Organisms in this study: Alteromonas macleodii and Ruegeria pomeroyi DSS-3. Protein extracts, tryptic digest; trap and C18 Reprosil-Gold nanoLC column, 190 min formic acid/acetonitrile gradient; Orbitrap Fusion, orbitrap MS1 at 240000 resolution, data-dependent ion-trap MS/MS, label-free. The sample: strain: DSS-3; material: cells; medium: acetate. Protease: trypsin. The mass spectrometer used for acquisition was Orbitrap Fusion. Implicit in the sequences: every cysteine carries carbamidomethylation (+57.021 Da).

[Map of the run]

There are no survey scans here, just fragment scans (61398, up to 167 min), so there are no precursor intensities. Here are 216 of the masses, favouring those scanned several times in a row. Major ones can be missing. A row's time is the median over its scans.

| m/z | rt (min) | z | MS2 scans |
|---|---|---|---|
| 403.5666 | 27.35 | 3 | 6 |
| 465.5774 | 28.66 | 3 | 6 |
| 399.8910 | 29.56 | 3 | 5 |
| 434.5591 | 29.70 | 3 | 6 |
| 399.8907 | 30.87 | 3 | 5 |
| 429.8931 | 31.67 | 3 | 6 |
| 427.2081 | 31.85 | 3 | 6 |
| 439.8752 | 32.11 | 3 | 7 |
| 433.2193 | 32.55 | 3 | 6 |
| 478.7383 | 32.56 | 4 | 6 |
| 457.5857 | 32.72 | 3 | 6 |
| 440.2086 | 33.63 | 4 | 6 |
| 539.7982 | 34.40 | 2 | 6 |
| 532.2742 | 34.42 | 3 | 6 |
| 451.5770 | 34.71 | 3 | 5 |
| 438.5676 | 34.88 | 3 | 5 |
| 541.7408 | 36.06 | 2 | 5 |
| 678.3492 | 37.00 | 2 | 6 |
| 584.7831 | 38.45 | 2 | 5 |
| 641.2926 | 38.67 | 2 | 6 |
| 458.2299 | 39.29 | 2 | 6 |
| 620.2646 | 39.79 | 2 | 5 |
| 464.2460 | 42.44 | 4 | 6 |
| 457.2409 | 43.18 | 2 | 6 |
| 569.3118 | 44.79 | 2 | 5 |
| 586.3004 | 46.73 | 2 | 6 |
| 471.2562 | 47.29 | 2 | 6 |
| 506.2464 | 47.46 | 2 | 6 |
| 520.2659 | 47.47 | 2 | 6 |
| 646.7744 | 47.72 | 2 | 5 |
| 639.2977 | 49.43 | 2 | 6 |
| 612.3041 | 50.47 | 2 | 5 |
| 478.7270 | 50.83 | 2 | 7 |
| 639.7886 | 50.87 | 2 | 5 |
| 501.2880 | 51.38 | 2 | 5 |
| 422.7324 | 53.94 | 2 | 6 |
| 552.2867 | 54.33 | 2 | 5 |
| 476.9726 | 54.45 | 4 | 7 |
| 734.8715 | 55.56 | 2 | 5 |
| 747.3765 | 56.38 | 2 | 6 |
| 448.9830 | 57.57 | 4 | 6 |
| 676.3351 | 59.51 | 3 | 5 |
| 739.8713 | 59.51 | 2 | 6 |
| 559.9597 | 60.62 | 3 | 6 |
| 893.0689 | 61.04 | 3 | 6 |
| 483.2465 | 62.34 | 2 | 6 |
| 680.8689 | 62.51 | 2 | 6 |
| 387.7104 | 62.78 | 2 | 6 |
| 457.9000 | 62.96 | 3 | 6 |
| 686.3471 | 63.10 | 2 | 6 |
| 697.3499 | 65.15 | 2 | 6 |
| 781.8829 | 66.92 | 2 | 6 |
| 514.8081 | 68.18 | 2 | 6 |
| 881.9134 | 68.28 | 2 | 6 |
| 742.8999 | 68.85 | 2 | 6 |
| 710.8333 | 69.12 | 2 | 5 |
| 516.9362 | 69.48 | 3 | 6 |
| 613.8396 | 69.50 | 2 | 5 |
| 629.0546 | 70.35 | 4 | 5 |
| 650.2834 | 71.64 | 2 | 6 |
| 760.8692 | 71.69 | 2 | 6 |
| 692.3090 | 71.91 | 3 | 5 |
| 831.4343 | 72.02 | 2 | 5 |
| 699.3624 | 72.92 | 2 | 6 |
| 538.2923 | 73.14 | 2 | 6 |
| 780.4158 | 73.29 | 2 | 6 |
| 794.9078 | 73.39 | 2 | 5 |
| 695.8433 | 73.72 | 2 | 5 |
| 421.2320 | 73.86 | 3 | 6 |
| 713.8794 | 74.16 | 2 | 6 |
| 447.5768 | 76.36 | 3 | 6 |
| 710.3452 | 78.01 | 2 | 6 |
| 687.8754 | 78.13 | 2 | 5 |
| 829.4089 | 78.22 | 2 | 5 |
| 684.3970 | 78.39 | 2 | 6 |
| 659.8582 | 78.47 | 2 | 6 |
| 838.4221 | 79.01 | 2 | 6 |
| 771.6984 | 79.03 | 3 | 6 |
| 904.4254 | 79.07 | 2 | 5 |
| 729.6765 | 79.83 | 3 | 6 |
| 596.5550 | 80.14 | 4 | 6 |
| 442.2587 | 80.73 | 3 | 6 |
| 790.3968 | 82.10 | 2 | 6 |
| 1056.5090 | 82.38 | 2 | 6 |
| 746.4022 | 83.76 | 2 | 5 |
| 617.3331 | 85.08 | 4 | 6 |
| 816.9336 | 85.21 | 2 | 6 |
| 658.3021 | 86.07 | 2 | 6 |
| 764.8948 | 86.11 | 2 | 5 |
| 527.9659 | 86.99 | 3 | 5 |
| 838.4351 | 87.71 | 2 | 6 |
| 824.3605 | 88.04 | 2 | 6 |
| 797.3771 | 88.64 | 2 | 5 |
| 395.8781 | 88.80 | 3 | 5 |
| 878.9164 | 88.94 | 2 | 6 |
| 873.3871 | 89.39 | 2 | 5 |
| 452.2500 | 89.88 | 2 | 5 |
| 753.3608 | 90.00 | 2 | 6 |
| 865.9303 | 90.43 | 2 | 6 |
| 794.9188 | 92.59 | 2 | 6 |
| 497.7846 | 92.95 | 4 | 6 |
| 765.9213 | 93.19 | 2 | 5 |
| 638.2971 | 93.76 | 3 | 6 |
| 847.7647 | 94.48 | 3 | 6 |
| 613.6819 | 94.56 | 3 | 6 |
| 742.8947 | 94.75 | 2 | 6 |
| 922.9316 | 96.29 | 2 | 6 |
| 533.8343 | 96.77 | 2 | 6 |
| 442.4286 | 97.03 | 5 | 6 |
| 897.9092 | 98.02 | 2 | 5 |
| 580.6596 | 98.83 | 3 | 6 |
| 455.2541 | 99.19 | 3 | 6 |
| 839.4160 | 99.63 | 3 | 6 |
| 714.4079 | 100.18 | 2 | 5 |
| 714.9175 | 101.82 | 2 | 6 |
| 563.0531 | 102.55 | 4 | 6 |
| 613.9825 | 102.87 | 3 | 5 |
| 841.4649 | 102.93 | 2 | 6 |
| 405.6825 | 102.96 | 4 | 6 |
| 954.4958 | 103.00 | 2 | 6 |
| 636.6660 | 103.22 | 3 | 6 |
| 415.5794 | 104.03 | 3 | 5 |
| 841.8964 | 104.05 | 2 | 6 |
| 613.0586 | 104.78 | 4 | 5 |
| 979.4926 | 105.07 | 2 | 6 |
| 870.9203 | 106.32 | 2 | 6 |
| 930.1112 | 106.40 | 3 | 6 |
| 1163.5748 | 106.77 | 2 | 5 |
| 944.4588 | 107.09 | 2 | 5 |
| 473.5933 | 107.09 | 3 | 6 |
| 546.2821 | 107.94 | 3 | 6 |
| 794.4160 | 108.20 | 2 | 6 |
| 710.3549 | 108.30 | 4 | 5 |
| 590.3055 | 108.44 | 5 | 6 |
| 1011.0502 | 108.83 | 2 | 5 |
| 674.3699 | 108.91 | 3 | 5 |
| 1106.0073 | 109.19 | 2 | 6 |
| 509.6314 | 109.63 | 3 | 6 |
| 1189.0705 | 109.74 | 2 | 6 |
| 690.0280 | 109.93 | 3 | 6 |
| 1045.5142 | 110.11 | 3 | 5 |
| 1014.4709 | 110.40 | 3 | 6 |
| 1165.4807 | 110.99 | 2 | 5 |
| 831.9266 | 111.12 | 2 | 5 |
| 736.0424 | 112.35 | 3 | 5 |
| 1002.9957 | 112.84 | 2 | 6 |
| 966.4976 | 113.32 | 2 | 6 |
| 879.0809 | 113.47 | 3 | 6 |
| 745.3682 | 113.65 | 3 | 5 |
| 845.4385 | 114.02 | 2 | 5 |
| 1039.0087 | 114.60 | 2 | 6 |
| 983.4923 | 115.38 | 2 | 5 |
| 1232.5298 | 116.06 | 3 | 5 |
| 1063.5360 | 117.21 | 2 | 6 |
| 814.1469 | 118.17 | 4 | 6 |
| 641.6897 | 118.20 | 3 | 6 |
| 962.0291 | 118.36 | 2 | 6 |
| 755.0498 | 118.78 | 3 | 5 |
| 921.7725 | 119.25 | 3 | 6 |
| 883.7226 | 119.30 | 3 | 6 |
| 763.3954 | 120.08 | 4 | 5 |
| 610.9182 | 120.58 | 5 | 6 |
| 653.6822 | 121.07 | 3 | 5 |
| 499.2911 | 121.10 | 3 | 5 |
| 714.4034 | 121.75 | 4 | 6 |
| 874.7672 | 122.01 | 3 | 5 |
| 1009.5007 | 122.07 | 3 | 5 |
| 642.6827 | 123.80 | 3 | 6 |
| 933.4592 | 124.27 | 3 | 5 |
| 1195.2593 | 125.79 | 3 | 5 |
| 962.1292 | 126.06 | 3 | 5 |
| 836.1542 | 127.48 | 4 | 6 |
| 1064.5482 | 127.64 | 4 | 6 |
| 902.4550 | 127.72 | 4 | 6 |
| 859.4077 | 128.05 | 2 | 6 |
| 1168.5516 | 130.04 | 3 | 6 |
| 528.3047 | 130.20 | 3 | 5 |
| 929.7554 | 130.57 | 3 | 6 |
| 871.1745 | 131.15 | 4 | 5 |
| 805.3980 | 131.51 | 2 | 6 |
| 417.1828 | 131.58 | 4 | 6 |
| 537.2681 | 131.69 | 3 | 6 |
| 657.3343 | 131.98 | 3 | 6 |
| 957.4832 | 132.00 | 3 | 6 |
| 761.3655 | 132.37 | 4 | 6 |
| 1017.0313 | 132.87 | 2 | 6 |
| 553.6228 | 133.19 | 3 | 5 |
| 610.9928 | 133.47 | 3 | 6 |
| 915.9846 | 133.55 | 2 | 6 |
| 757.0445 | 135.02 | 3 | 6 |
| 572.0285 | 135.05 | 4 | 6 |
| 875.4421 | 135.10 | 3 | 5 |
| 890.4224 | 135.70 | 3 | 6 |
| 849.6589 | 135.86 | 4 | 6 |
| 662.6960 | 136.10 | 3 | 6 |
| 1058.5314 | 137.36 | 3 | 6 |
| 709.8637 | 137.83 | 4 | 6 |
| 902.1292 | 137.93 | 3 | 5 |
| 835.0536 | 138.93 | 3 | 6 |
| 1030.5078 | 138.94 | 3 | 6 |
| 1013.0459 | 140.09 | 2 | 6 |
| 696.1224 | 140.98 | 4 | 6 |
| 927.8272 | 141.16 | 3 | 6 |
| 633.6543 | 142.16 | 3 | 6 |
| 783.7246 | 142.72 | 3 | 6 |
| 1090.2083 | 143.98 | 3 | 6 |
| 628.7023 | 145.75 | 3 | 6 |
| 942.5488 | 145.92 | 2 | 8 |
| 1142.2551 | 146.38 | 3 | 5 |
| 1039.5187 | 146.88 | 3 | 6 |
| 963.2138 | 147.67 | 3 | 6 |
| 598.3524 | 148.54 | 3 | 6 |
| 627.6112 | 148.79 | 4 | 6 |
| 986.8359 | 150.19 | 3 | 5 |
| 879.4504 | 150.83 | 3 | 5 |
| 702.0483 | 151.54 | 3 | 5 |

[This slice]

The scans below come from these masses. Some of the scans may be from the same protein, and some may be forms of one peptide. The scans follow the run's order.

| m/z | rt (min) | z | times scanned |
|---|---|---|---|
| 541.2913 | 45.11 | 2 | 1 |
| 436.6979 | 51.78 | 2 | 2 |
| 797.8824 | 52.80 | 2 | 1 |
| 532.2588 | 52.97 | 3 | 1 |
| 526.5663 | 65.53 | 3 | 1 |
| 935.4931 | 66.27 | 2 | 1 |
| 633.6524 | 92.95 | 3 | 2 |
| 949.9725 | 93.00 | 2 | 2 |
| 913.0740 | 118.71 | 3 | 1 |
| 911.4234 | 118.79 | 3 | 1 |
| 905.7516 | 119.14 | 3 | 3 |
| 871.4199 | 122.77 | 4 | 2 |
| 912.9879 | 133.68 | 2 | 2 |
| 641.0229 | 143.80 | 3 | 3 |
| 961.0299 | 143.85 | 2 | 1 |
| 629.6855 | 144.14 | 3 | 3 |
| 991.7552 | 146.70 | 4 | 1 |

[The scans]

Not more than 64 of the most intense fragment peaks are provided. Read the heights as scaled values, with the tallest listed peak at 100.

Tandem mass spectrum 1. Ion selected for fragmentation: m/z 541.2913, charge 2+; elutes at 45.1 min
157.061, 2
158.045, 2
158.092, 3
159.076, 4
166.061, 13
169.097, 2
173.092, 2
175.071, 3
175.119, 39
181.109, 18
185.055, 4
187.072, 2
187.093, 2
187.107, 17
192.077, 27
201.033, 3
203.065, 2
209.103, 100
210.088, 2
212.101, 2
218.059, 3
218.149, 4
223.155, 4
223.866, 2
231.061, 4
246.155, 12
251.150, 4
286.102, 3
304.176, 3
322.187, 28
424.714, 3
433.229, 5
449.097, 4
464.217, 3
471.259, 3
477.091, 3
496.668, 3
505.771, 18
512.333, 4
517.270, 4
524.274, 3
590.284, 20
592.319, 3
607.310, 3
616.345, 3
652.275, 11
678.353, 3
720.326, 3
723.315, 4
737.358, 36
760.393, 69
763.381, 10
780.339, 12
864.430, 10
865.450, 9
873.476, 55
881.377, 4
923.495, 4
Assignments: [(175.12, "y1"), (517.27, "y5"), (616.35, "y6"), (760.39, "y8"), (873.48, "y9"), (505.77, "y10^2"), (209.10, "b2"), (322.19, "b3"), (158.09, "y1-NH3"), (304.18, "b3-H2O"), (181.11, "a2"), (159.08, "int. AD-CO"), (169.10, "int. SV-H2O"), (187.07, "int. AD"), (187.11, "int. SV"), (223.16, "int. HL-CO"), (251.15, "int. HL")]
Suggested sequence: AHLGSVGVADR
Certainty: 0.99
Probable second peptide in the scan: DSTGAGMMDAK, 2+, precursor 542.23. Ions: b2 203.07, y2 218.15, y4 464.22, y6 652.28, y7 723.32, y8 780.34

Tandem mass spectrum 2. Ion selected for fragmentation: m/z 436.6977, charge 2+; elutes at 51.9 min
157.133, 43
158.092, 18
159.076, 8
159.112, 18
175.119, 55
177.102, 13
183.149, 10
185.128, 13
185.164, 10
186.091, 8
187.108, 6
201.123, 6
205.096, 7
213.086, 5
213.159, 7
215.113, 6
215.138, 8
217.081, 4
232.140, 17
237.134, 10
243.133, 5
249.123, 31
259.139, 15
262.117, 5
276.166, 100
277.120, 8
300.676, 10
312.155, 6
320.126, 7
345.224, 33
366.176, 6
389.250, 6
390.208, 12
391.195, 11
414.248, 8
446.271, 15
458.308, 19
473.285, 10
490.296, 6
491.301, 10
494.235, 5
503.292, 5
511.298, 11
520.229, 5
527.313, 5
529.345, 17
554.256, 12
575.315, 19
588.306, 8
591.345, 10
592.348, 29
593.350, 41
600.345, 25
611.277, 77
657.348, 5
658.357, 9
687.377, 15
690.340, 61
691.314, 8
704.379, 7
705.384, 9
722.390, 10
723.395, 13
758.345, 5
Assignments: [(175.12, "y1"), (276.17, "y2"), (391.20, "y3"), (554.26, "y4"), (611.28, "y5"), (758.35, "y6"), (262.12, "b3"), (158.09, "y1-NH3"), (259.14, "y2-NH3")]
Suggested sequence: GGFGYDTR
Certainty: 0.99
Probable second peptide in the scan: VHEQAGSAAILGR, 3+, precursor 436.90. Ions: y2 232.14, b2 237.13, y3 345.22, b3 366.18, y4 458.31, b4 494.24, y5 529.35

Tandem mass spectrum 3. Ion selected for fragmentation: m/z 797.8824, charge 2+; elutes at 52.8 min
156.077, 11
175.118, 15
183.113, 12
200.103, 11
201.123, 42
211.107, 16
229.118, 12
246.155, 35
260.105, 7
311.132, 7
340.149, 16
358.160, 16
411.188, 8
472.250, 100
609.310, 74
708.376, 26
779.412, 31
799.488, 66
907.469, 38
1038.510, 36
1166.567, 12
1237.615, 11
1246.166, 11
Assignments: [(175.12, "y1"), (246.16, "y2"), (472.25, "y4"), (609.31, "y5"), (708.38, "y6"), (779.41, "y7"), (907.47, "y8"), (1038.51, "y9"), (1166.57, "y10"), (1237.62, "y11"), (229.12, "b2"), (358.16, "b3"), (211.11, "b2-H2O"), (340.15, "b3-H2O"), (411.19, "b4-H2O"), (201.12, "a2"), (200.10, "int. AQ"), (260.11, "int. QM")]
Suggested sequence: EVEAQMQAVHPEAR
Certainty: 0.99

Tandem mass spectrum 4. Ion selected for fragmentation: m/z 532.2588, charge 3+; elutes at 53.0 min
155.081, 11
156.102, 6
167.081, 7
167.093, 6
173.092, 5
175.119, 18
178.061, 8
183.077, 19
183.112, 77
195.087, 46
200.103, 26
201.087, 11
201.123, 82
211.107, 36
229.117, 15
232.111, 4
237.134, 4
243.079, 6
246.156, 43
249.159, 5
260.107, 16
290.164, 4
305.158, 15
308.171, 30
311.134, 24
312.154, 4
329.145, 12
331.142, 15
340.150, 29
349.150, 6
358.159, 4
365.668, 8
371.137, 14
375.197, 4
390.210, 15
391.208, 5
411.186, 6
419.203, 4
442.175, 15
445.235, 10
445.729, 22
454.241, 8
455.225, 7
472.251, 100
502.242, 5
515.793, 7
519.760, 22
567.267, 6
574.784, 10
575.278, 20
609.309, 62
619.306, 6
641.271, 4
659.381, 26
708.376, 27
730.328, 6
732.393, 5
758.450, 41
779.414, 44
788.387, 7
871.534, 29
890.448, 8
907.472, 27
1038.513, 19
Same neutral mass as scan 3, in a different charge state and at about the same time. The peaks in common include scan 3's y1, y2, y4, y5, y6, y7, y8 and y9.
Assignments: [(175.12, "y1"), (246.16, "y2"), (375.20, "y3"), (472.25, "y4"), (609.31, "y5"), (305.16, "y5^2"), (708.38, "y6"), (779.41, "y7"), (390.21, "y7^2"), (907.47, "y8"), (454.24, "y8^2"), (1038.51, "y9"), (519.76, "y9^2"), (619.31, "y11^2"), (229.12, "b2"), (358.16, "b3"), (455.23, "y4-NH3"), (890.45, "y8-NH3"), (445.24, "y8-H2O^2"), (445.73, "y8-NH3^2"), (574.78, "y10-H2O^2"), (575.28, "y10-NH3^2"), (211.11, "b2-H2O"), (340.15, "b3-H2O"), (411.19, "b4-H2O"), (201.12, "a2"), (173.09, "int. EA-CO"), (183.08, "int. EA-H2O"), (200.10, "int. AQ"), (201.09, "int. EA"), (232.11, "int. QM-CO"), (237.13, "int. VH"), (260.11, "int. QM"), (308.17, "int. AVH"), (311.13, "int. EAQ-H2O"), (329.15, "int. EAQ"), (331.14, "int. AQM")]
Suggested sequence: EVEAQMQAVHPEAR
Certainty: 0.99

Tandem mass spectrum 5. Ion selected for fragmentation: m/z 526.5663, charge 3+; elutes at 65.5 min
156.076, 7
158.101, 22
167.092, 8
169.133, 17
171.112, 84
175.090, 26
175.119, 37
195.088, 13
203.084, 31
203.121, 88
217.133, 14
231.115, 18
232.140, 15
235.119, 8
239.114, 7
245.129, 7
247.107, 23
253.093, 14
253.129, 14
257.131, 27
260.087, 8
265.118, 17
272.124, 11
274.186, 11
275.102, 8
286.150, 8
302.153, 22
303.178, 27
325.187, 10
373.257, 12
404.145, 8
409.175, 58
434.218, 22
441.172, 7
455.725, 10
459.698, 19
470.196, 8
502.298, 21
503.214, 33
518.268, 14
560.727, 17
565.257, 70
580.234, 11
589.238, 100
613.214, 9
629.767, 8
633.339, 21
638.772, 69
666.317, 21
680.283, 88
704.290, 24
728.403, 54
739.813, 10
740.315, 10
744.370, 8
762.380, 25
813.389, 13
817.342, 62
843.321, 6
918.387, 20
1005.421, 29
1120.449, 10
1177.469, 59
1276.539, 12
Assignments: [(175.12, "y1"), (232.14, "y2"), (303.18, "y3"), (434.22, "y4"), (565.26, "y5"), (680.28, "y6"), (817.34, "y7"), (409.18, "y7^2"), (918.39, "y8"), (459.70, "y8^2"), (1005.42, "y9"), (503.21, "y9^2"), (1120.45, "y10"), (560.73, "y10^2"), (1177.47, "y11"), (589.24, "y11^2"), (1276.54, "y12"), (638.77, "y12^2"), (704.29, "y13^2"), (739.81, "y14^2"), (171.11, "b2"), (302.15, "b3"), (286.15, "y3-NH3"), (580.23, "y11-H2O^2"), (629.77, "y12-H2O^2"), (175.09, "int. AM-CO"), (203.08, "int. AM"), (203.12, "int. MV-CO"), (231.12, "int. MV"), (239.11, "int. TH"), (253.09, "int. HD"), (260.09, "int. GDS"), (272.12, "int. VGD"), (441.17, "int. DSTH"), (740.32, "y14^2 isotope")]
Suggested sequence: VAMVGDSTHDMMAGR
Certainty: 0.99

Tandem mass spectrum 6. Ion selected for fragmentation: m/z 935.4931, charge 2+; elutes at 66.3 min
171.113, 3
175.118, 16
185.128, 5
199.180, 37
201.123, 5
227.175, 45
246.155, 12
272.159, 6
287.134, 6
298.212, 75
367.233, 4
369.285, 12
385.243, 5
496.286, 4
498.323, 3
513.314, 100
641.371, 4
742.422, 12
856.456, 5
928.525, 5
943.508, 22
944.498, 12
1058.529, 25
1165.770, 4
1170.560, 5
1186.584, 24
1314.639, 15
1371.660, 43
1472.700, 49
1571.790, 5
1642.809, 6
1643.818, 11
Assignments: [(175.12, "y1"), (246.16, "y2"), (513.31, "y5"), (641.37, "y6"), (742.42, "y7"), (856.46, "y8"), (943.51, "y9"), (1058.53, "y10"), (1186.58, "y11"), (1314.64, "y12"), (1371.66, "y13"), (1472.70, "y14"), (1571.79, "y15"), (1642.81, "y16"), (227.18, "b2"), (298.21, "b3"), (498.32, "b5"), (496.29, "y5-NH3"), (199.18, "a2"), (171.11, "int. AV"), (185.13, "int. IA"), (201.12, "int. VT"), (272.16, "int. AVT"), (287.13, "int. TGQ"), (385.24, "int. IAVT"), (1643.82, "y16 isotope")]
Suggested sequence: IIAVTGQQDSNTQPGLAR via the M+1 peak
Certainty: 0.90

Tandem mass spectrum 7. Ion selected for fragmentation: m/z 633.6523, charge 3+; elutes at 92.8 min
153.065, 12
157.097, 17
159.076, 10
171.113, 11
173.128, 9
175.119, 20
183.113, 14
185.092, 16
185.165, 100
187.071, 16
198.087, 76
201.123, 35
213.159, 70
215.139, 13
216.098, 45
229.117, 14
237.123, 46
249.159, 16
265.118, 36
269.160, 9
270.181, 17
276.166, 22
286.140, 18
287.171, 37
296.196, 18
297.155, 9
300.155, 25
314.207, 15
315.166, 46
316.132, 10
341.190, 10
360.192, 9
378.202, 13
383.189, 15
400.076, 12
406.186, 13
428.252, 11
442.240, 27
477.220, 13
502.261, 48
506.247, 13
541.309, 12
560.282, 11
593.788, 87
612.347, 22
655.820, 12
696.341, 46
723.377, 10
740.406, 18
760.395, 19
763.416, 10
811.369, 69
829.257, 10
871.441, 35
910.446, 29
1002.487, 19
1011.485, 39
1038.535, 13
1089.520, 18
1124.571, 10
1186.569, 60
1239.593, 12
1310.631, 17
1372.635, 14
Assignments: [(341.19, "y3"), (442.24, "y4"), (541.31, "y5"), (612.35, "y6"), (740.41, "y7"), (871.44, "y8"), (1002.49, "y9"), (1089.52, "y10"), (1186.57, "y11"), (593.79, "y11^2"), (1372.64, "y13"), (216.10, "b3"), (315.17, "b4"), (428.25, "b5"), (723.38, "y7-NH3"), (198.09, "b3-H2O"), (297.16, "b4-H2O"), (287.17, "a4"), (270.18, "int. IVG"), (286.14, "int. VGE"), (316.13, "int. PSM"), (383.19, "int. VGEP")]
Suggested sequence: GSAVIVGEPSMMQAVTGHK
Certainty: 0.99

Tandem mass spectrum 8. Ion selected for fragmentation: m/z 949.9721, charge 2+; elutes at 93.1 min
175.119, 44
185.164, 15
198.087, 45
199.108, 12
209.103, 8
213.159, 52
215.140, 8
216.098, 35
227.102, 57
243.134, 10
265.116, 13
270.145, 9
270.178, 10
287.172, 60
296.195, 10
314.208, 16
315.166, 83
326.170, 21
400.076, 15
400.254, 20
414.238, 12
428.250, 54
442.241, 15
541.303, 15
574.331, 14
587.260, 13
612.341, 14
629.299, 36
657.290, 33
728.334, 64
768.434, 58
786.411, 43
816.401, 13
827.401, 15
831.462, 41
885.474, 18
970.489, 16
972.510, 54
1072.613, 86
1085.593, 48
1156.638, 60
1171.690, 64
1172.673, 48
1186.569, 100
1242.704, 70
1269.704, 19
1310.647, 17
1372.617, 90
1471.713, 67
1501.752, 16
The same neutral mass as scan 7, at another charge and at about the same time. Shared peaks include that scan's b3, b4, b5, y4, y5, y6 and y11.
Assignments: [(442.24, "y4"), (541.30, "y5"), (612.34, "y6"), (1186.57, "y11"), (1471.71, "y14"), (216.10, "b3"), (315.17, "b4"), (428.25, "b5"), (198.09, "b3-H2O"), (287.17, "a4"), (400.25, "a5")]
Suggested sequence: GSAVIVGEPSMMQAVTGHK
Certainty: 0.90

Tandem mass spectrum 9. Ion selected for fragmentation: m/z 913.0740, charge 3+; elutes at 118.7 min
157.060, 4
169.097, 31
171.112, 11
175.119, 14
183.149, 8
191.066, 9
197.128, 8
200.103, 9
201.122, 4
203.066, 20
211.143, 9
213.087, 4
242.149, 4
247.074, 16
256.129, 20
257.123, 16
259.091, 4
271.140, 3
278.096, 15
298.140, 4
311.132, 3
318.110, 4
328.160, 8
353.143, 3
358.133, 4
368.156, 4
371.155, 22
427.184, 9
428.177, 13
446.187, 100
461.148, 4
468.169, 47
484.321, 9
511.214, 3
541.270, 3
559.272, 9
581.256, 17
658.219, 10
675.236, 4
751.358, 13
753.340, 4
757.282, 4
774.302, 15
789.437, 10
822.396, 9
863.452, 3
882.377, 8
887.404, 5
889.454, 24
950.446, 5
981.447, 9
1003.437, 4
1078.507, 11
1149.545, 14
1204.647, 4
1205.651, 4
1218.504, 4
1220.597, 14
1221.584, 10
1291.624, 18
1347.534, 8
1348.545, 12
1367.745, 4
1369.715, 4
Assignments: none made
Suggested sequence: no confident match

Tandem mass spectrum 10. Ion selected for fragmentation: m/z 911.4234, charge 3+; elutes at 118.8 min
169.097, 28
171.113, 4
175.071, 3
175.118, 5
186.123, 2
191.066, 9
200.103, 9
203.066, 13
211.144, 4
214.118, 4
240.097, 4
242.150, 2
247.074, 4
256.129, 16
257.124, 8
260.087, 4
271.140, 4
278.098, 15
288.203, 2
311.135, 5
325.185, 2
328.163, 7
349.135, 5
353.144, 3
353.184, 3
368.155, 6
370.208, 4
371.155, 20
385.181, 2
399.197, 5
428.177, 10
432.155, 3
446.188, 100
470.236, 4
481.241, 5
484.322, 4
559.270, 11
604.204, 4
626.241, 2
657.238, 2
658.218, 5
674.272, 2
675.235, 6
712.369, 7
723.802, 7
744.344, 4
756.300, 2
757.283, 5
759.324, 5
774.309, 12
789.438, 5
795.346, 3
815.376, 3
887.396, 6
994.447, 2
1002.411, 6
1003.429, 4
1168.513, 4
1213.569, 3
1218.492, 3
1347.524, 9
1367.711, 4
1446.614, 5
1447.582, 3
Assignments: [(191.07, "y2"), (278.10, "y3"), (349.14, "y4"), (247.07, "b2"), (432.16, "b4"), (604.20, "b6"), (675.24, "b7"), (774.31, "b8"), (887.40, "b9"), (1002.41, "b10"), (1218.49, "b12"), (1347.52, "b13"), (1446.61, "b14"), (260.09, "y3-H2O"), (657.24, "b7-H2O"), (658.22, "b7-NH3"), (756.30, "b8-H2O"), (757.28, "b8-NH3"), (214.12, "int. AAA"), (242.15, "int. VAA"), (257.12, "int. QAG"), (271.14, "int. AAQ"), (328.16, "int. AQQ"), (370.21, "int. QAGL"), (385.18, "int. QQAG"), (399.20, "int. AAQQ")]
Suggested sequence: MDANGDAVLDSEEVAAAQQAGLLP[Oxidation]ASDG via the M+1 peak
Certainty: 0.90

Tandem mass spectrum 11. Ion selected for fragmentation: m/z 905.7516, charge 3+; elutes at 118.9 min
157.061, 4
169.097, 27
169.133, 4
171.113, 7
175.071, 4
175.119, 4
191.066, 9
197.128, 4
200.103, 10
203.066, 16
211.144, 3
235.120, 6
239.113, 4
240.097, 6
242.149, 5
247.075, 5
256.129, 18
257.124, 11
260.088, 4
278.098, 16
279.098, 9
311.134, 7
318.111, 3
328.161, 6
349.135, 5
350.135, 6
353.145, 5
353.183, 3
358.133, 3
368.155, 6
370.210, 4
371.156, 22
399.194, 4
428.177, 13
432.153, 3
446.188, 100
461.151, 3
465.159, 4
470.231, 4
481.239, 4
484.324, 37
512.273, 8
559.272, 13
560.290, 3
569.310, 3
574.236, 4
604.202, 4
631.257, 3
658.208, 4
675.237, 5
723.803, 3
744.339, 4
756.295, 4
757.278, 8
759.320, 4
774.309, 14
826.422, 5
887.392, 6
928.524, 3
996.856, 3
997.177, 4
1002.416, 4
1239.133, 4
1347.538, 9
Assignments: [(191.07, "y2"), (278.10, "y3"), (349.14, "y4"), (446.19, "y5"), (559.27, "y6"), (247.08, "b2"), (318.11, "b3"), (432.15, "b4"), (604.20, "b6"), (675.24, "b7"), (774.31, "b8"), (887.39, "b9"), (1002.42, "b10"), (1347.54, "b13"), (260.09, "y3-H2O"), (428.18, "y5-H2O"), (658.21, "b7-NH3"), (756.30, "b8-H2O"), (757.28, "b8-NH3"), (169.10, "int. PA"), (171.11, "int. AV"), (175.07, "int. DS-CO"), (200.10, "int. AQ"), (203.07, "int. DS"), (211.14, "int. LP"), (242.15, "int. VAA"), (256.13, "int. PAS"), (257.12, "int. QQ"), (328.16, "int. AQQ"), (358.13, "int. DANG"), (370.21, "int. QAGL"), (371.16, "int. PASD"), (461.15, "int. DSEE")]
Suggested sequence: MDANGDAVLDSEEVAAAQQAGLLPASDG
Certainty: 0.99

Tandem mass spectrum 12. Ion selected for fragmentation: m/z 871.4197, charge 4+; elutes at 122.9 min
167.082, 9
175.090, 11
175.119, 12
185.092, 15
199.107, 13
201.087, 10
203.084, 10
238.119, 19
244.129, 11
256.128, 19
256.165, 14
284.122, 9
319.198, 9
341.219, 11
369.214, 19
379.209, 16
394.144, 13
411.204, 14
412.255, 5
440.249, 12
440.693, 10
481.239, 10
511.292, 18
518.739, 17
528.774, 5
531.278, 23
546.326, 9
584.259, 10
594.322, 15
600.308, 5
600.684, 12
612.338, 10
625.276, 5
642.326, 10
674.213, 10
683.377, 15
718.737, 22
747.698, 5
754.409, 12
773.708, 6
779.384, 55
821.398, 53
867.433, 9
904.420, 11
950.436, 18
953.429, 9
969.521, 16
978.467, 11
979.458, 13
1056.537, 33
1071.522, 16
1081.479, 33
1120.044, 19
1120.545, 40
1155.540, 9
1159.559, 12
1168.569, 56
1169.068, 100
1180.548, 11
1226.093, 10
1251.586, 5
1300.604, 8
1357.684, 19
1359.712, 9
Assignments: [(319.20, "y3"), (546.33, "y5"), (969.52, "y10"), (1056.54, "y11"), (528.77, "y11^2"), (1357.68, "y14"), (978.47, "y19^2"), (1071.52, "y20^2"), (1120.04, "y21^2"), (1168.57, "y22^2"), (779.38, "y22^3"), (1226.09, "y23^2"), (244.13, "b3"), (612.34, "b7"), (683.38, "b8"), (754.41, "b9"), (642.33, "y13-NH3^2"), (1159.56, "y22-H2O^2"), (481.24, "b6-H2O"), (594.32, "b7-H2O"), (867.43, "b10-H2O"), (238.12, "int. PSA-H2O"), (256.13, "int. PSA"), (256.17, "int. ALA"), (369.21, "int. PSAL"), (394.14, "int. MFD"), (440.25, "int. PSALA"), (511.29, "int. PSALAA"), (1120.55, "y21^2 isotope"), (1169.07, "y22^2 isotope")]
Suggested sequence: AATPSALAAMFDPPWTTCHVGMISGGTAHNITAK
Certainty: 0.90

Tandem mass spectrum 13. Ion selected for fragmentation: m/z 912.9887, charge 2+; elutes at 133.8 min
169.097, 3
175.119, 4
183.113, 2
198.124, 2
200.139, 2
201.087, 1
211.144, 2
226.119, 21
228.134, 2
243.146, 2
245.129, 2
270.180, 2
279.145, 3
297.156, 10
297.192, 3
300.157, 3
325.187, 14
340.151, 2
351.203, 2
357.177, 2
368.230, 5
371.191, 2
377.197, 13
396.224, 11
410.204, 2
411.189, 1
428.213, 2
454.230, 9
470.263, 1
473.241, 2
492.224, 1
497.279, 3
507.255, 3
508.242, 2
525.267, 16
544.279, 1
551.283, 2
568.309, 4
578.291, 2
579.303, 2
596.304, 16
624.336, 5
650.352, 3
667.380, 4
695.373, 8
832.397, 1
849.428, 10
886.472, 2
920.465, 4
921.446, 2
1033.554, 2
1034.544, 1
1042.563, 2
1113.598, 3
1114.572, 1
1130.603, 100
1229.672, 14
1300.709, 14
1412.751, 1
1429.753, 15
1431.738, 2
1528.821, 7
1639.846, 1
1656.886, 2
Assignments: [(175.12, "y1"), (377.20, "y3"), (492.22, "y4"), (849.43, "y7"), (920.47, "y8"), (1033.55, "y9"), (1130.60, "y10"), (1229.67, "y11"), (1300.71, "y12"), (1429.75, "y13"), (1528.82, "y14"), (1656.89, "y15"), (169.10, "b2"), (297.16, "b3"), (396.22, "b4"), (525.27, "b5"), (596.30, "b6"), (695.37, "b7"), (832.40, "y7-NH3"), (1639.85, "y15-NH3"), (279.15, "b3-H2O"), (507.26, "b5-H2O"), (508.24, "b5-NH3"), (578.29, "b6-H2O"), (368.23, "a4"), (568.31, "a6"), (667.38, "a7"), (198.12, "int. PQ-CO"), (200.14, "int. QV-CO"), (201.09, "int. EA"), (211.14, "int. PL"), (226.12, "int. PQ"), (228.13, "int. QV"), (245.13, "int. PF"), (300.16, "int. VEA"), (325.19, "int. PQV"), (357.18, "int. QVE"), (428.21, "int. QVEA"), (454.23, "int. PQVE"), (473.24, "int. PFLD"), (544.28, "int. PFLDA"), (624.34, "int. PQVEAV")]
Suggested sequence: APQVEAVPLAPFLDAMR
Certainty: 0.99

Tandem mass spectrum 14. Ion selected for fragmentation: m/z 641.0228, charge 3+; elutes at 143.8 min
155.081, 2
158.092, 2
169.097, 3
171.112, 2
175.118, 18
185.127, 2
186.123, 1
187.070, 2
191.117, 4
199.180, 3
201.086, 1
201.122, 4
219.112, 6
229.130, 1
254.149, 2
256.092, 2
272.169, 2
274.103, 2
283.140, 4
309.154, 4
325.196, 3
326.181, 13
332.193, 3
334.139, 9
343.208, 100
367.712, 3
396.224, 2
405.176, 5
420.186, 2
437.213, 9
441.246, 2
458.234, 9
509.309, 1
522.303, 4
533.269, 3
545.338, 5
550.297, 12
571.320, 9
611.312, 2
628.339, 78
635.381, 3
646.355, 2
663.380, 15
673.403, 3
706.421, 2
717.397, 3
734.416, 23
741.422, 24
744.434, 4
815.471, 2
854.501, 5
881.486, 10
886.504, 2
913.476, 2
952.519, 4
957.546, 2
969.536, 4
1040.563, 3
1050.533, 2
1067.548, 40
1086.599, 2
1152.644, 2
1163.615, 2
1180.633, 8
Assignments: [(175.12, "y1"), (343.21, "y3"), (458.23, "y4"), (571.32, "y5"), (628.34, "y6"), (741.42, "y7"), (854.50, "y8"), (969.54, "y9"), (1040.56, "y10"), (155.08, "b2"), (309.15, "b4"), (437.21, "b5"), (550.30, "b6"), (663.38, "b7"), (734.42, "b8"), (881.49, "b9"), (952.52, "b10"), (1067.55, "b11"), (1180.63, "b12"), (158.09, "y1-NH3"), (229.13, "y2-NH3"), (325.20, "y3-H2O"), (326.18, "y3-NH3"), (611.31, "y6-NH3"), (420.19, "b5-NH3"), (533.27, "b6-NH3"), (646.36, "b7-NH3"), (717.40, "b8-NH3"), (1163.62, "b12-NH3"), (522.30, "a6"), (635.38, "a7"), (706.42, "a8"), (1152.64, "a12"), (169.10, "int. PA"), (171.11, "int. IG"), (185.13, "int. LA"), (187.07, "int. AD"), (191.12, "int. AF-CO"), (219.11, "int. AF"), (283.14, "int. PGQ"), (334.14, "int. FAD"), (396.22, "int. PGQL"), (405.18, "int. AFAD"), (509.31, "int. PGQLL")]
Suggested sequence: PGPGQLLAFADLIGLDPAR
Certainty: 0.99

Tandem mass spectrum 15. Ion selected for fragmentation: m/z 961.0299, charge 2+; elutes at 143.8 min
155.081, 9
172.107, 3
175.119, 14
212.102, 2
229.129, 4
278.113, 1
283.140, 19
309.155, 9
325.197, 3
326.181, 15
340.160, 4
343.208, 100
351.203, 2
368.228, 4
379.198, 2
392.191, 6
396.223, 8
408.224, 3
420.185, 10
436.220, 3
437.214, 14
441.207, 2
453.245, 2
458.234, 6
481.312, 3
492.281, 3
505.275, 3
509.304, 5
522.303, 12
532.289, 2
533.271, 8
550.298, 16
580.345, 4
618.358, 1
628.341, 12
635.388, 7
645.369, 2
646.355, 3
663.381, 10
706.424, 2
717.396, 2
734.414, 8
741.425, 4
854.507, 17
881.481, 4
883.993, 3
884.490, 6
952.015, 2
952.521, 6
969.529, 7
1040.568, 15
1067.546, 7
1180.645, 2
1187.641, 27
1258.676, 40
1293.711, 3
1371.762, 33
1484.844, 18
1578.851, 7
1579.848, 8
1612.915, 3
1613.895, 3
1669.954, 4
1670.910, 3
Same neutral mass as scan 14, in a different charge state and at about the same time. The peaks in common include that scan's y1, y3, y4, y6, y7, y8, y9 and y10.
Assignments: [(175.12, "y1"), (343.21, "y3"), (458.23, "y4"), (628.34, "y6"), (741.43, "y7"), (854.51, "y8"), (969.53, "y9"), (1040.57, "y10"), (1187.64, "y11"), (1258.68, "y12"), (1371.76, "y13"), (1484.84, "y14"), (1612.92, "y15"), (883.99, "y17^2"), (155.08, "b2"), (309.16, "b4"), (437.21, "b5"), (550.30, "b6"), (663.38, "b7"), (734.41, "b8"), (881.48, "b9"), (952.52, "b10"), (1067.55, "b11"), (1180.65, "b12"), (1293.71, "b13"), (1578.85, "b16"), (229.13, "y2-NH3"), (325.20, "y3-H2O"), (326.18, "y3-NH3"), (441.21, "y4-NH3"), (420.19, "b5-NH3"), (532.29, "b6-H2O"), (533.27, "b6-NH3"), (645.37, "b7-H2O"), (646.36, "b7-NH3"), (717.40, "b8-NH3"), (522.30, "a6"), (635.39, "a7"), (706.42, "a8"), (952.02, "precursor-H2O^2"), (212.10, "int. GPG"), (283.14, "int. PGQ"), (340.16, "int. GPGQ"), (396.22, "int. PGQL"), (509.30, "int. PGQLL"), (580.35, "int. PGQLLA"), (884.49, "y17^2 isotope"), (1579.85, "b16 isotope")]
Suggested sequence: PGPGQLLAFADLIGLDPAR
Certainty: 0.99

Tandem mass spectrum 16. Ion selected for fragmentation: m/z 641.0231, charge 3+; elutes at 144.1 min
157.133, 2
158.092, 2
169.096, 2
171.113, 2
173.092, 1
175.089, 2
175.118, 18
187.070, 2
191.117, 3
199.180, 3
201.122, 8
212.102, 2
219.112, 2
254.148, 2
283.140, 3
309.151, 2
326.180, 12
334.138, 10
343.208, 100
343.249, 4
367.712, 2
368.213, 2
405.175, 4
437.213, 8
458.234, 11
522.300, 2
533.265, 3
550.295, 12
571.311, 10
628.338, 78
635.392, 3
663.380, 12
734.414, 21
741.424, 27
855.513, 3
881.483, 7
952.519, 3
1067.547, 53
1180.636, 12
Same precursor as scan 14 and at about the same time. Recurring here: that scan's b11, b12, y1, y3, y4, y5, y6 and y7.
Assignments: [(175.12, "y1"), (343.21, "y3"), (458.23, "y4"), (571.31, "y5"), (628.34, "y6"), (741.42, "y7"), (309.15, "b4"), (437.21, "b5"), (550.30, "b6"), (663.38, "b7"), (734.41, "b8"), (881.48, "b9"), (952.52, "b10"), (1067.55, "b11"), (1180.64, "b12"), (158.09, "y1-NH3"), (326.18, "y3-NH3"), (533.27, "b6-NH3"), (522.30, "a6"), (169.10, "int. PA"), (171.11, "int. IG"), (187.07, "int. AD"), (191.12, "int. AF-CO"), (212.10, "int. GPG"), (219.11, "int. AF"), (283.14, "int. PGQ"), (334.14, "int. FAD"), (405.18, "int. AFAD")]
Suggested sequence: PGPGQLLAFADLIGLDPAR
Certainty: 0.99

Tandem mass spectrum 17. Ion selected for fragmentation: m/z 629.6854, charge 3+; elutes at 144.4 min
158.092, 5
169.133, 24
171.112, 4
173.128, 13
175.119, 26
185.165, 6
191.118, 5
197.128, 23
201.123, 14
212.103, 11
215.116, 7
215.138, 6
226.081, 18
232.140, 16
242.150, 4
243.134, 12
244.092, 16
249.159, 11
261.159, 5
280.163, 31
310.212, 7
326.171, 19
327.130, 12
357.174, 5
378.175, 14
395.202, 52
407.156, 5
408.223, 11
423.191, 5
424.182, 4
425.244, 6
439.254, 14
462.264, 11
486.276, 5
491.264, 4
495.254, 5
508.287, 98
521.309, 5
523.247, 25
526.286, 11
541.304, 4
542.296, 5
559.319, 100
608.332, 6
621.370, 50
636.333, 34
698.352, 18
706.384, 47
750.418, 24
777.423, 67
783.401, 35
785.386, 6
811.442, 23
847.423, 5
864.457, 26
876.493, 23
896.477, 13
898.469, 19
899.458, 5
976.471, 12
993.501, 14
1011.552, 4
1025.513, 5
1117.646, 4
Assignments: [(175.12, "y1"), (462.26, "y4"), (559.32, "y5"), (280.16, "y5^2"), (706.38, "y6"), (777.42, "y7"), (876.49, "y8"), (201.12, "b2"), (526.29, "b5"), (898.47, "b9"), (1011.55, "b10"), (158.09, "y1-NH3"), (541.30, "y5-H2O"), (542.30, "y5-NH3"), (173.13, "a2"), (169.13, "int. PV-CO"), (171.11, "int. VA"), (197.13, "int. PV"), (215.14, "int. EI-CO"), (242.15, "int. GAL"), (243.13, "int. EI"), (326.17, "int. PVE"), (439.25, "int. PVEI")]
Suggested sequence: LSPVEIMGALVAFPTVSR
Certainty: 0.99
Probable second peptide in the scan: DPNPVIFLENEILYGR, 3+, precursor 630.33. Ions: y2 232.14, b3 327.13, y3 395.20, b4 424.18, y4 508.29, b5 523.25, y5 621.37, b6 636.33, y6 750.42, b7 783.40, y7 864.46, y8 993.50

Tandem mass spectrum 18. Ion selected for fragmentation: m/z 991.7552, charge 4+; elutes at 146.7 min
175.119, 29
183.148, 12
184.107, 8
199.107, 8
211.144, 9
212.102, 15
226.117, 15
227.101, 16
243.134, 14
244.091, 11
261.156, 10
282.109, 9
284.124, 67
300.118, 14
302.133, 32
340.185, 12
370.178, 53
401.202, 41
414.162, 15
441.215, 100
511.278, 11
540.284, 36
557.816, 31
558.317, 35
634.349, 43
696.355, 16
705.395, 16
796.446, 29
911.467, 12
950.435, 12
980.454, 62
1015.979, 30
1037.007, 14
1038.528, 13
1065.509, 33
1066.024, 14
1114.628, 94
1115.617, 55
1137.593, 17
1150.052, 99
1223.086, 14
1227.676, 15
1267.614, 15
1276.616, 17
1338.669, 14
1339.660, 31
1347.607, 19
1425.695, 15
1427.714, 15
Assignments: [(175.12, "y1"), (1276.62, "y11"), (980.45, "y18^2"), (1037.01, "y19^2"), (1150.05, "y21^2"), (302.13, "b3"), (401.20, "b4"), (1339.66, "b14"), (284.12, "b3-H2O"), (340.19, "int. LPE")]
Suggested sequence: DSVVIAGTPGEIAEVLLPELPGYSHAALVDMINEESAR via the M+1 peak
Certainty: 0.60

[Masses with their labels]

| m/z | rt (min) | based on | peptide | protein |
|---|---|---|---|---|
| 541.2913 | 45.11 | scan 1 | AHLGSVGVADR | phosphoglycolate phosphatase (Q5LPU8) |
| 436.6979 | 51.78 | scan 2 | GGFGYDTR | argE-1 |
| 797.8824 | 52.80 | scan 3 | EVEAQMQAVHPEAR | argE-1 |
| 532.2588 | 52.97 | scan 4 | EVEAQMQAVHPEAR | argE-1 |
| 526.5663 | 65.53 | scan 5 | VAMVGDSTHDMMAGR | phosphoglycolate phosphatase (Q5LPU8) |
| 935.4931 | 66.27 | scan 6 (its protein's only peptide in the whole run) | IIAVTGQQDSNTQPGLAR via the M+1 peak | Peptidase S9 prolyl oligopeptidase catalytic domain-containing protein (V5UZC2) (rests on one peptide) |
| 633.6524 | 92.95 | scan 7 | GSAVIVGEPSMMQAVTGHK | argE-1 |
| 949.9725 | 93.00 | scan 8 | GSAVIVGEPSMMQAVTGHK | argE-1 |
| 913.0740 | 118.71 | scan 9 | unassigned | - |
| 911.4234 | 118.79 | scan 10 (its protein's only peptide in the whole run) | MDANGDAVLDSEEVAAAQQAGLLP[Oxidation]ASDG via the M+1 peak | EF-hand domain-containing protein (Q5LRJ2) (rests on one peptide) |
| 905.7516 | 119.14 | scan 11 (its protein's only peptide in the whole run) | MDANGDAVLDSEEVAAAQQAGLLPASDG | EF-hand domain-containing protein (Q5LRJ2) (rests on one peptide) |
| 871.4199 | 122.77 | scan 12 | AATPSALAAMFDPPWTTCHVGMISGGTAHNITAK | argE-1 |
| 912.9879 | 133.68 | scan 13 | APQVEAVPLAPFLDAMR | phosphoglycolate phosphatase (Q5LPU8) |
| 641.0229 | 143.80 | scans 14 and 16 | PGPGQLLAFADLIGLDPAR | phosphoglycolate phosphatase (Q5LPU8) |
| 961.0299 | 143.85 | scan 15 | PGPGQLLAFADLIGLDPAR | phosphoglycolate phosphatase (Q5LPU8) |
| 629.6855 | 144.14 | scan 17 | LSPVEIMGALVAFPTVSR | argE-1 |
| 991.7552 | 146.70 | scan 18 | DSVVIAGTPGEIAEVLLPELPGYSHAALVDMINEESAR via the M+1 peak (uncertain) | phosphoglycolate phosphatase (Q5LPU8), if the peptide is right |

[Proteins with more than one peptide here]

- Scans 1, 5, 13, 14, 15 and 16: 4 peptides of phosphoglycolate phosphatase (SPO2751, Q5LPU8). These scans cover residues 97-113, 132-142 and 157-190 of its 229 residues. Scan 18 may belong here too.
- Scans 2, 3, 4, 7, 8, 12 and 17: 5 peptides of Acetylornithine deacetylase (argE-1, Q5LPN6). These scans cover residues 5-22, 159-185, 222-255 and 284-297 of its 388 residues.